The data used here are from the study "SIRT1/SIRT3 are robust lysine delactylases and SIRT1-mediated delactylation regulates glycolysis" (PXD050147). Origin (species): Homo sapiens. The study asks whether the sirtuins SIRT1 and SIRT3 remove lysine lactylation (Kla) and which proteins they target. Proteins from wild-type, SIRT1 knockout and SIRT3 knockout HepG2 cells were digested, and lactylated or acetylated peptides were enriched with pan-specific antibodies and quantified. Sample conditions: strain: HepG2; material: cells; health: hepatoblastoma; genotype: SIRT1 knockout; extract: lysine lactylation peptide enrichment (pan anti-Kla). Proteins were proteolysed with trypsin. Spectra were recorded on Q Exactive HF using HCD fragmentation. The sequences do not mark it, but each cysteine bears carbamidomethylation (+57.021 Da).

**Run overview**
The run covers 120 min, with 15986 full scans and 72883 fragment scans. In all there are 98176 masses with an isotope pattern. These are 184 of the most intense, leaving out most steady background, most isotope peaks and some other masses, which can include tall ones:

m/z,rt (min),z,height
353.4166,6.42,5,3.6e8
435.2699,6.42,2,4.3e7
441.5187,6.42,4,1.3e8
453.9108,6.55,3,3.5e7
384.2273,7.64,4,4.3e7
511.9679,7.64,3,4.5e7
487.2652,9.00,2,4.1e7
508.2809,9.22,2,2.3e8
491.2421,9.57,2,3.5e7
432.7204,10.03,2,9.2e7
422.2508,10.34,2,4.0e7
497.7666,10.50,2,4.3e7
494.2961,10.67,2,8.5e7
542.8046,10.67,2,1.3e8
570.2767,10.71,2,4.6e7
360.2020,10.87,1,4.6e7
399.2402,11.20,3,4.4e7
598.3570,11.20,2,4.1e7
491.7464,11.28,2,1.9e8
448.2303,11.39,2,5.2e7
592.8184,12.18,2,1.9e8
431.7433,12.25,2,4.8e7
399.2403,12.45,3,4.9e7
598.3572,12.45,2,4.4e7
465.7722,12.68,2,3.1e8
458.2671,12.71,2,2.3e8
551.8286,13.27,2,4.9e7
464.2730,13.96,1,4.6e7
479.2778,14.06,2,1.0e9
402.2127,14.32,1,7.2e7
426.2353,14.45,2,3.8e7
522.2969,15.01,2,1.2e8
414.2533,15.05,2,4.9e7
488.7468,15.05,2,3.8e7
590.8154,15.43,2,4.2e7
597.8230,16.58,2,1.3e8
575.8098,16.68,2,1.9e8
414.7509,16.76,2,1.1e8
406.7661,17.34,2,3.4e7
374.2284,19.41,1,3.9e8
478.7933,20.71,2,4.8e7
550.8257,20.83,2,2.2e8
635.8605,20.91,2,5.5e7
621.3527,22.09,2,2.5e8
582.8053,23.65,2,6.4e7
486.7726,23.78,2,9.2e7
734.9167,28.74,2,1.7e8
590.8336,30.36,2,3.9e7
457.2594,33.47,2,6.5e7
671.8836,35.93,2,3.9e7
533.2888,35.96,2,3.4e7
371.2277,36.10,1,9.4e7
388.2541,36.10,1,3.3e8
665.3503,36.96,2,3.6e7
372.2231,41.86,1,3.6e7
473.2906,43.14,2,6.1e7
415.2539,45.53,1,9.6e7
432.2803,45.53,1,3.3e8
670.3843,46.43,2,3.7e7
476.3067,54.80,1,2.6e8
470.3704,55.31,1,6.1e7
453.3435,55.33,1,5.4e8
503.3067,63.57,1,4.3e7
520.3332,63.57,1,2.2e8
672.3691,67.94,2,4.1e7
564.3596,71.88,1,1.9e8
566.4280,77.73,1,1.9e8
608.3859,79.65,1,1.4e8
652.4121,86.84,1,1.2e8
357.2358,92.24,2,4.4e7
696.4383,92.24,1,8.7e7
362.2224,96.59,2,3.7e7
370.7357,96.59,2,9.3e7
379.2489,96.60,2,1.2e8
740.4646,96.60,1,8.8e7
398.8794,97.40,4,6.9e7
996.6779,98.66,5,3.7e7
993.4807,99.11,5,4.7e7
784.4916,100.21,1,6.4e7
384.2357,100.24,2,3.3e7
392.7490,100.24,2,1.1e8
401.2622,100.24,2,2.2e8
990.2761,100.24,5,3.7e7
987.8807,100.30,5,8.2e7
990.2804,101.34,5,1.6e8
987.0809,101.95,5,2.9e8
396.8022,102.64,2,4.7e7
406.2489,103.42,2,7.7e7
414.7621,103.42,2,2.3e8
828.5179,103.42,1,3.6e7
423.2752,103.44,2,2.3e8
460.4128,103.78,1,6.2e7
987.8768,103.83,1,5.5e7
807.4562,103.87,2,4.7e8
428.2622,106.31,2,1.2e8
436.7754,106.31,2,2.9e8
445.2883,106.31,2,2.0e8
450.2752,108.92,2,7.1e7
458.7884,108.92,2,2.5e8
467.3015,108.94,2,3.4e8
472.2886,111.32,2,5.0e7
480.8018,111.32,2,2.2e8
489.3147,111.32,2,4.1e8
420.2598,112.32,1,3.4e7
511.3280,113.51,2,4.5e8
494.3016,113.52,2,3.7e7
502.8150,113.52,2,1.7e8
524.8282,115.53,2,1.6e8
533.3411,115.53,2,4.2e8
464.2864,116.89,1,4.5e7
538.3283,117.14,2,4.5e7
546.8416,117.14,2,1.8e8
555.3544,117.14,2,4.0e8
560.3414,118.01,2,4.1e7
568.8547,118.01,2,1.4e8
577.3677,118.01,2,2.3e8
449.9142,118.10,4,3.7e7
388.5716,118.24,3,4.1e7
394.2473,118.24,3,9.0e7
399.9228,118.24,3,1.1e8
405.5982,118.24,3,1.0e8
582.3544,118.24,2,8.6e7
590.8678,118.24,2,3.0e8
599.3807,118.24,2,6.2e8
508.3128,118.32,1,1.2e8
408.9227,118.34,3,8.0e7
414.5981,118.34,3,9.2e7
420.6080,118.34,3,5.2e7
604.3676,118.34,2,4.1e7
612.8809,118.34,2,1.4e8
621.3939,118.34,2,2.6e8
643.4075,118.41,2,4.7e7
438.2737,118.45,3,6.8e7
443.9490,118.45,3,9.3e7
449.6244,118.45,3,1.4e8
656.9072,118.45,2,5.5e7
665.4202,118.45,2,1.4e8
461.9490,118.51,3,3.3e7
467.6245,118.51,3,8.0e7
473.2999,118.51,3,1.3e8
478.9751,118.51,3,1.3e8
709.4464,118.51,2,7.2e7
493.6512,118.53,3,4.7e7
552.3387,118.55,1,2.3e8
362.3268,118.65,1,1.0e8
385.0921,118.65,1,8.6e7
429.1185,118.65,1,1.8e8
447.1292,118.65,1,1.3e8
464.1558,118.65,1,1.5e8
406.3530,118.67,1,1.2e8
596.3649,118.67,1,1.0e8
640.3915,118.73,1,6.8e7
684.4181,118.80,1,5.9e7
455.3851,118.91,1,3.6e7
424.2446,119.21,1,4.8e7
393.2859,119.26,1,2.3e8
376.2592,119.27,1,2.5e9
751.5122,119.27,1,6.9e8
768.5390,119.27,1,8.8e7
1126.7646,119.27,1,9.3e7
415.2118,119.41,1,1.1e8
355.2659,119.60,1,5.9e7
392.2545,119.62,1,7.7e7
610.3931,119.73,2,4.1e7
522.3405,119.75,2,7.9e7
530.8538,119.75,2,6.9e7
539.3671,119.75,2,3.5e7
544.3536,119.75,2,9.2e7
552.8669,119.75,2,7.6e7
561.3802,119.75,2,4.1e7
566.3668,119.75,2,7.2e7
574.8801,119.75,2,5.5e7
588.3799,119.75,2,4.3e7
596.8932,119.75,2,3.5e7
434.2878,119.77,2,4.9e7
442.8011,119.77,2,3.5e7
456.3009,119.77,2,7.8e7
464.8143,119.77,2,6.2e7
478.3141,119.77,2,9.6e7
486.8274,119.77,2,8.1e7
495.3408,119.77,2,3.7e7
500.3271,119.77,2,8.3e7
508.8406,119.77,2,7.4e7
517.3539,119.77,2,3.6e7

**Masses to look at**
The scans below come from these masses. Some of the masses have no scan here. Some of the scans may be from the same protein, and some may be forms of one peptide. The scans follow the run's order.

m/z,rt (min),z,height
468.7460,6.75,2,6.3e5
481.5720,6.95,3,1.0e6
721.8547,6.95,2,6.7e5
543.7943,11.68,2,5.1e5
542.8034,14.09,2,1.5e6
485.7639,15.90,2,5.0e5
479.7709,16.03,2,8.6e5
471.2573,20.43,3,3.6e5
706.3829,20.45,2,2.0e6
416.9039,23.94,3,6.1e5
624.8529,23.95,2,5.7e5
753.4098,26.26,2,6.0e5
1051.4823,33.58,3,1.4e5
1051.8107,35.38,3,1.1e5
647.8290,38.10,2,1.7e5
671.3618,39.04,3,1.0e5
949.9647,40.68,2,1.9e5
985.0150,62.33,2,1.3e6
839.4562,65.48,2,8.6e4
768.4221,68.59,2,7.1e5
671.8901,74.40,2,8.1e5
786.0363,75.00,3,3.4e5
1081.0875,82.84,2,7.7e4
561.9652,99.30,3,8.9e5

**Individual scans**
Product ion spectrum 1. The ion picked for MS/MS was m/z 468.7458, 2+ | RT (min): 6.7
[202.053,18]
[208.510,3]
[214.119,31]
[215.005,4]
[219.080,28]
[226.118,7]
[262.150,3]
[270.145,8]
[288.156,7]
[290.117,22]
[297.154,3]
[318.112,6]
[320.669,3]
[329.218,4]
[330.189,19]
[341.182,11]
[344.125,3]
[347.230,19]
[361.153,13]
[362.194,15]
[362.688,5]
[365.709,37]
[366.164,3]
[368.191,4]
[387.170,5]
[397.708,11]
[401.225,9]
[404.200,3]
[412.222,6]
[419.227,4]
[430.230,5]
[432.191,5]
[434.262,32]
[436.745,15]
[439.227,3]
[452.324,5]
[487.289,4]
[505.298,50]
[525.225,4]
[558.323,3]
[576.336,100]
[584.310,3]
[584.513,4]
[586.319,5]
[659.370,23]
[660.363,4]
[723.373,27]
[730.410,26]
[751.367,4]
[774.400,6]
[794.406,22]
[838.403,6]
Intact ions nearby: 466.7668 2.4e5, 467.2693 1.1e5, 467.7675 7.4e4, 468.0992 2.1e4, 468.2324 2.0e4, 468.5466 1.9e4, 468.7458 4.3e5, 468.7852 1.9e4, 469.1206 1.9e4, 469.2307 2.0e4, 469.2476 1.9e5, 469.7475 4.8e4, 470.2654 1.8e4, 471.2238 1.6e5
Assignments: y2 +K(lac)K 347.230 | y3 +S 434.262 | y4 +A 505.298 | y5 +A 576.336 | y6 +M(ox) 723.373 | y6++ 362.194 | y7 +A 794.406 | y7++ 397.708 | b3 +AAA 214.119 | b4 +M(ox) 361.153 | b5 +A 432.191 | y2-H2O 329.218 | y4-H2O 487.289 | y5-H2O 558.323 | y6-CH4SO 659.370 | y6-CH4SO++ 330.189 | y7-CH4SO 730.410 | y7-CH4SO++ 365.709 | b4-CH4SO 297.154 | b5-CH4SO 368.191 | a5 404.200 | prec-CH4SO++ 436.745 | int. AM(ox) 219.080 | int. SK(lac)-H2O 270.145 | int. SK(lac) 288.156 | int. AAM(ox) 290.117 | int. AASK(lac) 430.230
Interpretation: AAAM(ox)AASK(lac)K [good]; AAAM(ox)AASKK(lac) [speculative]

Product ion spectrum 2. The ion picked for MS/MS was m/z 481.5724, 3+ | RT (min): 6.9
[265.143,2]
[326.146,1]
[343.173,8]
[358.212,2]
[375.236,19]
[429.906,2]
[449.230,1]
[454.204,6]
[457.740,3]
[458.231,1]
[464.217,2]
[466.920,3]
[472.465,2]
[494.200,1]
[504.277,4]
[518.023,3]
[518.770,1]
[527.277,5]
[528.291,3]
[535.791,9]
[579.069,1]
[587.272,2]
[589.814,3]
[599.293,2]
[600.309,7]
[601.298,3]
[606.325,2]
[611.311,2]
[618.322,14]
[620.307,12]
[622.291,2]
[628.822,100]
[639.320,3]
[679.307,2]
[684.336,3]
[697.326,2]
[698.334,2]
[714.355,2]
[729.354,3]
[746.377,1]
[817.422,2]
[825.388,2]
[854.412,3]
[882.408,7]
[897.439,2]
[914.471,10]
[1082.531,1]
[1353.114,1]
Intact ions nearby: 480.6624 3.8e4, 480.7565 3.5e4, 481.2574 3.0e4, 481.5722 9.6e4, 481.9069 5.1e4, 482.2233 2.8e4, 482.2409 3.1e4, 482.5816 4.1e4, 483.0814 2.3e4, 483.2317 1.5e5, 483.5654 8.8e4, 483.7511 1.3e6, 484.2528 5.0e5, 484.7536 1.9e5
Assignments: y2 +K(lac)R 375.236 | y3 +E 504.277 | y4 +N 618.322 | y5 +Q 746.377 | y6 +A 817.422 | y7 +P 914.471 | y7++ 457.740 | y8++ +R 535.791 | y9++ +E 600.309 | y10++ +G 628.822 | b7 697.326 | b8 +Q 825.388 | y2-NH3 358.212 | y4-NH3 601.298 | y5-NH3 729.354 | y7-NH3 897.439 | y7-NH3++ 449.230 | y8-NH3++ 527.277 | y10-NH3++ 620.307 | y11-H2O++ 684.336 | int. GER 343.173
Interpretation: GEGERPAQNEK(lac)R [fair]

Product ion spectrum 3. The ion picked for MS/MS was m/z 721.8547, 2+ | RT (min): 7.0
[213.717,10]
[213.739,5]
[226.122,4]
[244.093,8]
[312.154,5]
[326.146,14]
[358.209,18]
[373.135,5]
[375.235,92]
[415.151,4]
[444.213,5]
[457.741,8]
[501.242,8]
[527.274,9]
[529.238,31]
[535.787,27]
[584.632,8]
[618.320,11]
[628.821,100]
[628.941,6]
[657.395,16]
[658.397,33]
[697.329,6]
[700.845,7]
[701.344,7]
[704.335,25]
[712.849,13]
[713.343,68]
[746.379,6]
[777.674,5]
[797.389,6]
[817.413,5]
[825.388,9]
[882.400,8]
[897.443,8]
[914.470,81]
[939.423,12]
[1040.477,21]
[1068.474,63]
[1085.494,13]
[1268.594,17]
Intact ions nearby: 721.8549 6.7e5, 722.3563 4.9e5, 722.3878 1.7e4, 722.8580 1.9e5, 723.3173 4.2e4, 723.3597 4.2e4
Assignments: y2 +K(lac)R 375.235 | y4 +NE 618.320 | y5 +Q 746.379 | y6 +A 817.413 | y7 +P 914.470 | y7++ 457.741 | y8++ +R 535.787 | y10++ +GE 628.821 | b3 +GEG 244.093 | b4 +E 373.135 | b5 +R 529.238 | b7 +PA 697.329 | b8 +Q 825.388 | b9 +N 939.423 | b10 +E 1068.474 | b11 +K(lac) 1268.594 | y2-NH3 358.209 | y7-NH3 897.443 | y8-NH3++ 527.274 | a5 501.242 | a8 797.389 | a10 1040.477 | prec-H2O++ 712.849 | prec-NH3++ 713.343
Interpretation: GEGERPAQNEK(lac)R [fair]

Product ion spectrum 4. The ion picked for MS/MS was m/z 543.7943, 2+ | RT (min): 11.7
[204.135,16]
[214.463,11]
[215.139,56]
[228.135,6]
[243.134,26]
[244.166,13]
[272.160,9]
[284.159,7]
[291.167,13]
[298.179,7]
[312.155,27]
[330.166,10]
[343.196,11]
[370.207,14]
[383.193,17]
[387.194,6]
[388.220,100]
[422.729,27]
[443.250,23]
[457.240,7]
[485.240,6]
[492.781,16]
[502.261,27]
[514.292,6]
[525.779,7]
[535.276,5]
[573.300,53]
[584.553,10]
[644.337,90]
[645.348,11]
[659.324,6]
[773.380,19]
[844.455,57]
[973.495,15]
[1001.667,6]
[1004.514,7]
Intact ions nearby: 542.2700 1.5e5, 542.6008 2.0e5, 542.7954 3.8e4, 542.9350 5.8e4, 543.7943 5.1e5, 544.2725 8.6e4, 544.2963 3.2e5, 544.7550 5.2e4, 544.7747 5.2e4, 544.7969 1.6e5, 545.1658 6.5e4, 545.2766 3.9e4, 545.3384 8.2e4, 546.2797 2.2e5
Assignments: y2 +GK 204.135 | y3 +S 291.167 | y4 +P 388.220 | y5 +N 502.261 | y6 +A 573.300 | y7 +A 644.337 | y8 +K(lac) 844.455 | y8++ 422.729 | y9 +E 973.495 | b2 +IE 243.134 | b3 +K(lac) 443.250 | b4 +A 514.292 | y4-H2O 370.207 | y5-NH3 485.240 | b5-H2O++ 284.159 | a2 215.139 | prec-NH3++ 535.276 | int. K(lac)A-CO 244.166 | int. K(lac)A 272.160 | int. EK(lac)-H2O 312.155 | int. EK(lac) 330.166 | int. K(lac)AA 343.196 | int. K(lac)AAN 457.240
Interpretation: IEK(lac)AANPSGK [good]

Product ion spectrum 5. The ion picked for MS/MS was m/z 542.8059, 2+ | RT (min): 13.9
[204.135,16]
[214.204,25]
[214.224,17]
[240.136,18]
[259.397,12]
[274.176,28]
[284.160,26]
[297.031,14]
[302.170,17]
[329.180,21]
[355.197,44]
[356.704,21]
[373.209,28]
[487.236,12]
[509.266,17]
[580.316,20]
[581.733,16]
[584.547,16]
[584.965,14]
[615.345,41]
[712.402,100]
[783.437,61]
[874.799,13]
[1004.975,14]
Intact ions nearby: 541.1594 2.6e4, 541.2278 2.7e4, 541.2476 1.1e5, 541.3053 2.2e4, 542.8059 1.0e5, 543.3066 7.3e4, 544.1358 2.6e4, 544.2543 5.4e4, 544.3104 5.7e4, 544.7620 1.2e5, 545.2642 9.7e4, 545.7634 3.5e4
Assignments: y2 +GK 204.135 | y7 615.345 | y8 +P 712.402 | y8++ 356.704 | y9 +A 783.437 | b2 +K(lac)T 302.170 | b3 +A 373.209 | b5++ +PP 284.160 | b3-H2O 355.197 | a2 274.176
Interpretation: K(lac)TAPPGSAVGK [good]

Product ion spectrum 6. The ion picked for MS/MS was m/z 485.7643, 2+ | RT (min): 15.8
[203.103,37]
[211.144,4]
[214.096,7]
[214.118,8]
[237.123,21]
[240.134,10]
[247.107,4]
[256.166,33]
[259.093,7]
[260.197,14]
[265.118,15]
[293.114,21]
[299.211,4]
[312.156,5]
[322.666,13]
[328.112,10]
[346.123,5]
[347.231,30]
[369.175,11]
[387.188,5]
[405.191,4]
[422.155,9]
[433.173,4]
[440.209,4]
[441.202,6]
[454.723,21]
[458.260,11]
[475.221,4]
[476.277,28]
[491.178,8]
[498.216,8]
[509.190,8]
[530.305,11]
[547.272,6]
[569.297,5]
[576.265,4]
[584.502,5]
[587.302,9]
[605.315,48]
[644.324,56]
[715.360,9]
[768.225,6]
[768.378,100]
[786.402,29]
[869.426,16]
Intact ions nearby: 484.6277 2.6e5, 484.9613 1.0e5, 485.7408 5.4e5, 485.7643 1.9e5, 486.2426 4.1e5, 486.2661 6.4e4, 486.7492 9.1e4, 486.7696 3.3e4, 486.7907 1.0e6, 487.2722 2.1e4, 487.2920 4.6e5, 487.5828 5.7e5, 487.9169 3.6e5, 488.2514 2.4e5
Assignments: y5 547.272 | y6 +P 644.324 | y6++ 322.666 | y7 +A 715.360 | y8 +A 786.402 | b3 +ALA 256.166 | y3-H2O 387.188 | int. AAP 240.134 | int. PAAE 369.175 | int. PAAEE 498.216
Interpretation: ALAAPAAEEK [good]

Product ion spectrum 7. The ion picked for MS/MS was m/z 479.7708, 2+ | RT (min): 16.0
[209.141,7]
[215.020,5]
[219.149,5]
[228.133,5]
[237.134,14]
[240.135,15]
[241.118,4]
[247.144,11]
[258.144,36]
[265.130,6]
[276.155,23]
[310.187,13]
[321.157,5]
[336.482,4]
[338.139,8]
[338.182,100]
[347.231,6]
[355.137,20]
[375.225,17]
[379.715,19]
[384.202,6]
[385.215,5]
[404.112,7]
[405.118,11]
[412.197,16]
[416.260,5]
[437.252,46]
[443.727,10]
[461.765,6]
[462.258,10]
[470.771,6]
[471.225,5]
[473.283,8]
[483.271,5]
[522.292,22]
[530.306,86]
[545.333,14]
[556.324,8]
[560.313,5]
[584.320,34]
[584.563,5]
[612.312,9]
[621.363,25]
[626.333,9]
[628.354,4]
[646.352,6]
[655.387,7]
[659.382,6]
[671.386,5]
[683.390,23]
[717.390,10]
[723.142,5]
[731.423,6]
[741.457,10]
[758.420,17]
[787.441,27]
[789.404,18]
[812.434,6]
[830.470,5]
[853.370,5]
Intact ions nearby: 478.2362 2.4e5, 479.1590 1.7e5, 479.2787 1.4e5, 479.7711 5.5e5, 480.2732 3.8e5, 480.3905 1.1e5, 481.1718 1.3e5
Assignments: y2 +EK 276.155 | y3 +V 375.225 | y4 +F 522.292 | y5 +V 621.363 | y6 +H 758.420 | y6++ 379.715 | b2 +K(lac)H 338.182 | b3 +V 437.252 | b4 +F 584.320 | b5 +V 683.390 | b6 +E 812.434 | y2-H2O 258.144 | b2-NH3 321.157 | a2 310.187 | a4 556.324 | prec-H2O++ 470.771 | int. HV-CO 209.141 | int. VF-CO 219.149 | int. HV 237.134 | int. VF 247.144 | int. HVF 384.202 | int. HVFV 483.271
Interpretation: K(lac)HVFVEK [good]

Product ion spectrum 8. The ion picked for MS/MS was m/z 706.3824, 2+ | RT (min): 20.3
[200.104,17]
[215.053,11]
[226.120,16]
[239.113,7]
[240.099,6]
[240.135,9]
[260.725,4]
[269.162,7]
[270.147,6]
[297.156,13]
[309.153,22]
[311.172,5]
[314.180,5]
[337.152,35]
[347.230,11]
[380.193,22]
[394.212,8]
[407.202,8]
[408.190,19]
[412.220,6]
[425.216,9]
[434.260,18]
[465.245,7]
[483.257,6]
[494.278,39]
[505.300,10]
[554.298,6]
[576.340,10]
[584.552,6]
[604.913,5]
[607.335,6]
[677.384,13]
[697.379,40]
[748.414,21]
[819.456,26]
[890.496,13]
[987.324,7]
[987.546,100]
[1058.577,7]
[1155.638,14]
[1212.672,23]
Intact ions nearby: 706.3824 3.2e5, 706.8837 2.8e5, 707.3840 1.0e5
Assignments: y2 +K(lac)K 347.230 | y3 +S 434.260 | y4 +A 505.300 | y5 +A 576.340 | y6 +T 677.384 | y7 +A 748.414 | y8 +A 819.456 | y9 +A 890.496 | y10 +P 987.546 | y10++ 494.278 | y11 +A 1058.577 | y12 +P 1155.638 | y13 +G 1212.672 | b2 +QA 200.104 | b5 +GPA 425.216 | b3-H2O 239.113 | b3-NH3 240.099 | b4-NH3 337.152 | b5-H2O 407.202 | b5-NH3 408.190 | prec-H2O++ 697.379 | int. AGP 226.120 | int. APA 240.135 | int. AGPA 297.156 | int. APAA 311.172 | int. PAAAT 412.220 | int. PAAATA 483.257
Interpretation: QAGPAPAAATAASK(lac)K [good]

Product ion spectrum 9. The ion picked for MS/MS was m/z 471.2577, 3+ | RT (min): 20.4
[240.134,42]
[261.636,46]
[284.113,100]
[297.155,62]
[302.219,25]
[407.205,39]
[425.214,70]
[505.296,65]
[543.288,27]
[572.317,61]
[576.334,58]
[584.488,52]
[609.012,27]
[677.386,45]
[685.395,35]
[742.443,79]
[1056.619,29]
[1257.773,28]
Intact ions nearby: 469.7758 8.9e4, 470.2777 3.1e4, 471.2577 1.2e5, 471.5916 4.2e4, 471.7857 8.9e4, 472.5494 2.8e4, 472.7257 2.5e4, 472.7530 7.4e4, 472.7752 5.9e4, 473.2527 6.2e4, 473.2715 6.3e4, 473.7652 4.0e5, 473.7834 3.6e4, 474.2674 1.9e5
Assignments: y4 505.296 | y5 +A 576.334 | y6 +T 677.386 | b5 425.214 | b5-H2O 407.205 | int. APA 240.134 | int. AGPA 297.155
Interpretation: QAGPAPAAATAASK(lac)K [speculative]; QAGPAPAAATAASKK(lac) [speculative]

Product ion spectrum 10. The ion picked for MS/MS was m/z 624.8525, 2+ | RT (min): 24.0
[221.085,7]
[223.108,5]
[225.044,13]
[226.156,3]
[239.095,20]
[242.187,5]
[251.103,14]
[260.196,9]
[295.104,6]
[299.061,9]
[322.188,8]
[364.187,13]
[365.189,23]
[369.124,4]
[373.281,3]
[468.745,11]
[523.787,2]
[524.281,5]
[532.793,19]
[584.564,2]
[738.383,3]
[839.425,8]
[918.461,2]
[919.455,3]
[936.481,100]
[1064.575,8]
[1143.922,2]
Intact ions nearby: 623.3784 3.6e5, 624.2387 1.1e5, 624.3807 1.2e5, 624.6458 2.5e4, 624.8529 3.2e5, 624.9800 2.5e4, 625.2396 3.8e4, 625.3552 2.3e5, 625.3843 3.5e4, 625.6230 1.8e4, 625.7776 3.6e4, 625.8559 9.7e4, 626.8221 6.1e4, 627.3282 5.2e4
Assignments: y2 +FR 322.188 | y5 +SK(lac)E 738.383 | y6 +T 839.425 | y7 +P 936.481 | y7++ 468.745 | y8 +K 1064.575 | y8++ 532.793 | y7-H2O 918.461 | y7-NH3 919.455 | y8-H2O++ 523.787 | y8-NH3++ 524.281 | int. KP 226.156 | int. IK 242.187
Interpretation: AIKPTSK(lac)EFR [good]

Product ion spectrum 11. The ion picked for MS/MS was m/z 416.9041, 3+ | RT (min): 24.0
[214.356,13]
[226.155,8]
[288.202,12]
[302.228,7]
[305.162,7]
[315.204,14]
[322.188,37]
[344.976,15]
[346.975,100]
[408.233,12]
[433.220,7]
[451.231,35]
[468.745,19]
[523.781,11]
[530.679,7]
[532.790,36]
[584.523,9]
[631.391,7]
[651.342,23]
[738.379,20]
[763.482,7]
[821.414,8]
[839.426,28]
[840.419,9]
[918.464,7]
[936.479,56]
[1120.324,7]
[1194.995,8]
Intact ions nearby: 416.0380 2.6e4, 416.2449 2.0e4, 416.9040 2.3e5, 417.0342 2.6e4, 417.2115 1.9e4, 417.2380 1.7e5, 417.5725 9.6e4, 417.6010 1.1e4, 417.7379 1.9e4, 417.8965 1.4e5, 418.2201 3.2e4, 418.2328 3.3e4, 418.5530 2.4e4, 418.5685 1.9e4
The same neutral mass as scan 10, in a different charge state and at about the same time. Shared peaks include that scan's y2, y5, y6, y7, y7++ and y8++.
Assignments: y2 +FR 322.188 | y3 +E 451.231 | y4 +K(lac) 651.342 | y5 +S 738.379 | y6 +T 839.426 | y7 +P 936.479 | y7++ 468.745 | y8++ +K 532.790 | y2-NH3 305.162 | y3-H2O 433.220 | y6-H2O 821.414 | y7-H2O 918.464 | y8-H2O++ 523.781 | int. KP 226.155
Interpretation: AIKPTSK(lac)EFR [good]

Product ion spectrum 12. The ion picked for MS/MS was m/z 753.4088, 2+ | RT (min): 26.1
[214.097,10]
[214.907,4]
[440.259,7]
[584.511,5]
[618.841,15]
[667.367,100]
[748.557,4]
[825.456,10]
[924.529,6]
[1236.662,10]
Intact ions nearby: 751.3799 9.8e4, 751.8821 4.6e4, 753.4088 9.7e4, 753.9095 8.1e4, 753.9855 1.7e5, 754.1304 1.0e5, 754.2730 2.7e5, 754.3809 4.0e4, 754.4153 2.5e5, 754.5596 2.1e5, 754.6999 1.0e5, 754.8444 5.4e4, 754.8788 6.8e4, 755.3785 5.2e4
Assignments: y4 440.259 | y7 +GK(lac)Q 825.456 | y8 +V 924.529 | y12 1236.662 | y12++ 618.841 | y13++ +P 667.367
Interpretation: TAPPGSAVGK(lac)QPAPR [speculative]

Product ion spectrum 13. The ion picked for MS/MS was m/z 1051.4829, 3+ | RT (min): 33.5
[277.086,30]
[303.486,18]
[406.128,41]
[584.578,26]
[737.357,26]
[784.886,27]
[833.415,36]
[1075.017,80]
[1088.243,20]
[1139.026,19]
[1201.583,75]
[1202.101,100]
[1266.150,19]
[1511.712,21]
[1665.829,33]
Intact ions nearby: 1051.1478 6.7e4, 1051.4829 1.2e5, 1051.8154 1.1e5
Assignments: y14++ 784.886 | y15 +P 1665.829 | y15++ 833.415 | y21++ 1075.017 | y24++ +PGV 1201.583 | b2 +M(ox)E 277.086 | b3 +E 406.128
Interpretation: M(ox)EEESGAPGVPSGNGAPGPK(lac)GEGERPAQNEK selected as M+1 [speculative]

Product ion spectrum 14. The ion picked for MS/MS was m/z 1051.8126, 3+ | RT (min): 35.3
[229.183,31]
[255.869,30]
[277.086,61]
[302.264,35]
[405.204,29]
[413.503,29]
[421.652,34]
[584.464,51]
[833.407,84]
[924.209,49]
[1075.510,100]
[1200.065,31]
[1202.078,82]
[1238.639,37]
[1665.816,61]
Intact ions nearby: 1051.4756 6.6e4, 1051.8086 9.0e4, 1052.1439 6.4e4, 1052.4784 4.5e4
Assignments: y15 1665.816 | y15++ 833.407 | y21++ 1075.510 | y24++ +PGV 1202.078 | b2 +M(ox)E 277.086
Interpretation: M(ox)EEESGAPGVPSGN(deam)GAPGPK(lac)GEGERPAQNEK selected as M+1 [tentative]

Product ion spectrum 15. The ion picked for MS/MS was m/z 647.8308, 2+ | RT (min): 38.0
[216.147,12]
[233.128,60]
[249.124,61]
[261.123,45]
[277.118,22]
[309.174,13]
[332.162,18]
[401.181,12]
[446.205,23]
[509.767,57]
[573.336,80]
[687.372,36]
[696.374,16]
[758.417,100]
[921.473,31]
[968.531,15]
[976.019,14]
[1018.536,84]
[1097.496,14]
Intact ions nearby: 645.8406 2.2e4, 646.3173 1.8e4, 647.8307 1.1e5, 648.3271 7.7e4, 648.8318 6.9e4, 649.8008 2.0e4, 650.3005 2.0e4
Assignments: y4 573.336 | y5 +N 687.372 | y6 +A 758.417 | y7 +Y 921.473 | y8 +P 1018.536 | y8++ 509.767 | b2 +FE 277.118 | a2 249.124 | int. PY-CO 233.128 | int. PY 261.123 | int. PYA 332.162 | int. PYAN 446.205
Interpretation: FEPYANPTK(lac)R [good]

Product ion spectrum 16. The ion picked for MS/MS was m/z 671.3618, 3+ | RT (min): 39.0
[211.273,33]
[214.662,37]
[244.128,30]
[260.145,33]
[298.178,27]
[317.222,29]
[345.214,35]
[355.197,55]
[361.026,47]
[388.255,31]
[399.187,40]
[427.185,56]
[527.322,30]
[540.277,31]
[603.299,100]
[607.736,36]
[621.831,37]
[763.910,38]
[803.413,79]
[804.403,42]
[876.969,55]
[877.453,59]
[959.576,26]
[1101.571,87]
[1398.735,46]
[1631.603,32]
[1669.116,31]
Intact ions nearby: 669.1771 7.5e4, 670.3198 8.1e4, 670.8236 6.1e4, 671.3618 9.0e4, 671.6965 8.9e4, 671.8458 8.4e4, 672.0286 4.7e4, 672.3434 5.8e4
Assignments: y3 +GIK 317.222 | y4 +A 388.255 | y8 804.403 | y10 +PK(lac) 1101.571 | y13 +PSL 1398.735 | y16++ +PEK 876.969 | b2 +MK 260.145 | int. PSL 298.178 | int. KPE 355.197
Interpretation: MKPEKPSLPK(lac)CGAQAGIK [speculative]

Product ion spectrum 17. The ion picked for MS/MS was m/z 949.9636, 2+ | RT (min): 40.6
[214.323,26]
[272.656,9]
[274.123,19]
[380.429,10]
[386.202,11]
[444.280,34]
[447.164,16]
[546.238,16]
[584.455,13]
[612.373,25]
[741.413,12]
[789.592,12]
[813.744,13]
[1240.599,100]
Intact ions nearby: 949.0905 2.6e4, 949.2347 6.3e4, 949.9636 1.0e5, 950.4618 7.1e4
Assignments: y3 +PK(lac)K 444.280 | y5 +PA 612.373 | y6 +E 741.413 | y11 1240.599 | b2 +IC 274.123 | int. TGQV 386.202 | int. CTGQ 447.164
Interpretation: ICTGQVPSAEDEPAPK(lac)K [tentative]

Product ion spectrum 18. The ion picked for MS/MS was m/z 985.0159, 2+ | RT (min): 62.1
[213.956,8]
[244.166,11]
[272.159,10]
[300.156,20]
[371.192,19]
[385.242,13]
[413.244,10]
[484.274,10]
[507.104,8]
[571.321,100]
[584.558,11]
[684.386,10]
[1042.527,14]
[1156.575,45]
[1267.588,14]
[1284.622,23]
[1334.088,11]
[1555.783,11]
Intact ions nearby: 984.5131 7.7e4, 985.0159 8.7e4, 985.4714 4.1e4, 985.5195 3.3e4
Assignments: y5 571.321 | y12 1042.527 | y14 +GG 1156.575 | y15 +Q 1284.622 | y17 +AK(lac) 1555.783 | b3 +GEI 300.156 | b4 +I 413.244 | b5 +A 484.274 | b6 +K(lac) 684.386 | y15-NH3 1267.588 | a3 272.159 | a4 385.242
Interpretation: GEIIAK(lac)QGGGGGGGSVPGIER selected as M+1 [tentative]

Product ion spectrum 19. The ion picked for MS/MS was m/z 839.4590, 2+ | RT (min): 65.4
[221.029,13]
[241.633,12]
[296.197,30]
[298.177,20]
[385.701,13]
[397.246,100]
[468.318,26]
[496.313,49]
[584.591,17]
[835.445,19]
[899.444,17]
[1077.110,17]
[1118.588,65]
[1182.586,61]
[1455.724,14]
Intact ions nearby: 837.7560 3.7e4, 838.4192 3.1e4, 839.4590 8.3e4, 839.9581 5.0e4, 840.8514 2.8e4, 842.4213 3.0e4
Assignments: y9 899.444 | y12 +PSV 1182.586 | b2 +K(lac)P 298.177 | b3 +V 397.246 | b4 +V 496.313 | y9-CH4SO 835.445 | a4 468.318 | int. PVV 296.197
Interpretation: K(lac)PVVPSVPM(ox)ASPAPGR [tentative]

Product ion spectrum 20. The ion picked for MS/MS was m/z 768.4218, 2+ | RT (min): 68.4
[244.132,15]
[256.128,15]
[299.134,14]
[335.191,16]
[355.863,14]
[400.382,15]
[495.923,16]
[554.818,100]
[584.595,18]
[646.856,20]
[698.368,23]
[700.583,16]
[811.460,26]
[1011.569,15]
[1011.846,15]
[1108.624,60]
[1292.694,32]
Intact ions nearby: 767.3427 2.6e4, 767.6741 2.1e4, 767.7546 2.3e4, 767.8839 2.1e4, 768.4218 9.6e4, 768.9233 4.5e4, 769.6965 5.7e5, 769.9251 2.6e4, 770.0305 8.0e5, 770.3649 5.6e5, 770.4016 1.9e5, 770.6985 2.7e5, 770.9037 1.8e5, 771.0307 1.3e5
Assignments: y3 +STK 335.191 | y5 +YK(lac) 698.368 | y6 +L 811.460 | y8 +SL 1011.569 | y9 +P 1108.624 | y9++ 554.818 | y11 +PS 1292.694 | y11++ 646.856 | b3 +TAA 244.132 | int. APS 256.128
Interpretation: TAAPSPSLLYK(lac)STK [tentative]

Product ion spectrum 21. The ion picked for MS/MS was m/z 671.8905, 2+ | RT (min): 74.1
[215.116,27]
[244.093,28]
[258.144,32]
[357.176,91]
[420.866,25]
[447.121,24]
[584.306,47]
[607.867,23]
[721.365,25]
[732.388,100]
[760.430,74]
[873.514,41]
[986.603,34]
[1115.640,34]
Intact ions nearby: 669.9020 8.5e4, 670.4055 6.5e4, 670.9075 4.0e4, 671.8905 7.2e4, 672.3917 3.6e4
Assignments: y6 760.430 | y7 +L 873.514 | y8 +I 986.603 | y9 +E 1115.640 | b3 +INE 357.176 | int. NE 244.093
Interpretation: INEILSNALK(lac)R [tentative]

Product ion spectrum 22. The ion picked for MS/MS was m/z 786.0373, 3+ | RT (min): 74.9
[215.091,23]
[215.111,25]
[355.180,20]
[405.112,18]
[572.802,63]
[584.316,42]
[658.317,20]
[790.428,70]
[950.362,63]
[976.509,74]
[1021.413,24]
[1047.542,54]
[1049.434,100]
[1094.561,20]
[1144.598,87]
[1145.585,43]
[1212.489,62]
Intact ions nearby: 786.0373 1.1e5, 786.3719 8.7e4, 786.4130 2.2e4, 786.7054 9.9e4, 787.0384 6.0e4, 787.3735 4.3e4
Assignments: y6 790.428 | y7 +W 976.509 | y8 +A 1047.542 | y9 +P 1144.598 | y9++ 572.802 | b9 950.362 | b10 +V 1049.434 | b11 +Y 1212.489
Interpretation: YFSGAHDGDVYPAWSQK(lac)VEK [tentative]

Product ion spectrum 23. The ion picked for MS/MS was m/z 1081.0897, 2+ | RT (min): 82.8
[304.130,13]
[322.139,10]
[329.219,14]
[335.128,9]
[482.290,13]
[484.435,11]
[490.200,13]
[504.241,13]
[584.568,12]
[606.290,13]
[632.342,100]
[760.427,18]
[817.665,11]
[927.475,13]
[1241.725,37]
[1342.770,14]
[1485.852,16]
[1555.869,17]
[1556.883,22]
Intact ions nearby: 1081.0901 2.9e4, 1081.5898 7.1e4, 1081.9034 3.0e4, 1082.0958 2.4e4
Assignments: y6 632.342 | y7 +K 760.427 | y11 1241.725 | y12 +T 1342.770 | y15 +AAA 1555.869 | b3 +SSF 322.139 | b6 +ANV 606.290 | b3-H2O 304.130 | b5-NH3 490.200 | int. K(lac)K 329.219 | y15 isotope 1556.883
Interpretation: SSFANVAAATPAIK(lac)KPPSGFK [speculative]

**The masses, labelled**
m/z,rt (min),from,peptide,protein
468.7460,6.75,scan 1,AAAM(ox)AASK(lac)K (site uncertain),DIDO1
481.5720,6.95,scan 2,GEGERPAQNEK(lac)R (uncertain),"HNRNPM, if the peptide is right"
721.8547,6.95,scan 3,GEGERPAQNEK(lac)R (uncertain),"HNRNPM, if the peptide is right"
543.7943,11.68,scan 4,IEK(lac)AANPSGK,DIDO1
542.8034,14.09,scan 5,K(lac)TAPPGSAVGK,DIDO1
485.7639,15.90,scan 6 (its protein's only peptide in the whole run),ALAAPAAEEK,SLC7A5 (rests on one peptide)
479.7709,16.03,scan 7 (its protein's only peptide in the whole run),K(lac)HVFVEK,ERICH1 (rests on one peptide)
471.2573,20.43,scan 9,QAGPAPAAATAASK(lac)K (only a guess),"DIDO1, if the peptide is right"
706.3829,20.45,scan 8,QAGPAPAAATAASK(lac)K,DIDO1
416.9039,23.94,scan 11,AIKPTSK(lac)EFR,DIDO1
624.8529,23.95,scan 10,AIKPTSK(lac)EFR,DIDO1
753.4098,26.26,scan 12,TAPPGSAVGK(lac)QPAPR (only a guess),"DIDO1, if the peptide is right"
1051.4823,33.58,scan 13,M(ox)EEESGAPGVPSGNGAPGPK(lac)GEGERPAQNEK selected as M+1 (only a guess),"HNRNPM, if the peptide is right"
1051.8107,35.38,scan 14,M(ox)EEESGAPGVPSGN(deam)GAPGPK(lac)GEGERPAQNEK selected as M+1 (only a guess),"HNRNPM, if the peptide is right"
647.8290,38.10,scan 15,FEPYANPTK(lac)R,HNRNPM
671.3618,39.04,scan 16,MKPEKPSLPK(lac)CGAQAGIK (only a guess),"DIDO1, if the peptide is right"
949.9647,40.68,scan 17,ICTGQVPSAEDEPAPK(lac)K (only a guess),"DIDO1, if the peptide is right"
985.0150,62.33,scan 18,GEIIAK(lac)QGGGGGGGSVPGIER selected as M+1 (only a guess),"HNRNPM, if the peptide is right"
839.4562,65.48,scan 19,K(lac)PVVPSVPM(ox)ASPAPGR (only a guess),"DIDO1, if the peptide is right"
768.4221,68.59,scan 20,TAAPSPSLLYK(lac)STK (only a guess),"DIDO1, if the peptide is right"
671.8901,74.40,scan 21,INEILSNALK(lac)R (only a guess),"HNRNPM, if the peptide is right"
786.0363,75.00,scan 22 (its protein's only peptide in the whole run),YFSGAHDGDVYPAWSQK(lac)VEK (only a guess),"ZBTB7A, if the peptide is right (rests on one peptide)"
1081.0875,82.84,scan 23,SSFANVAAATPAIK(lac)KPPSGFK (only a guess),"DIDO1, if the peptide is right"
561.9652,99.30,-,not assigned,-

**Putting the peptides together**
- Scans 1, 4, 5, 8, 10 and 11: 5 peptides of Death-inducer obliterator 1 (DIDO1, Q9BTC0). These scans cover residues 15-24, 370-379, 541-559 and 613-627 of its 2240 residues. Scans 9, 12, 16, 17, 19, 20 and 23 may belong here too.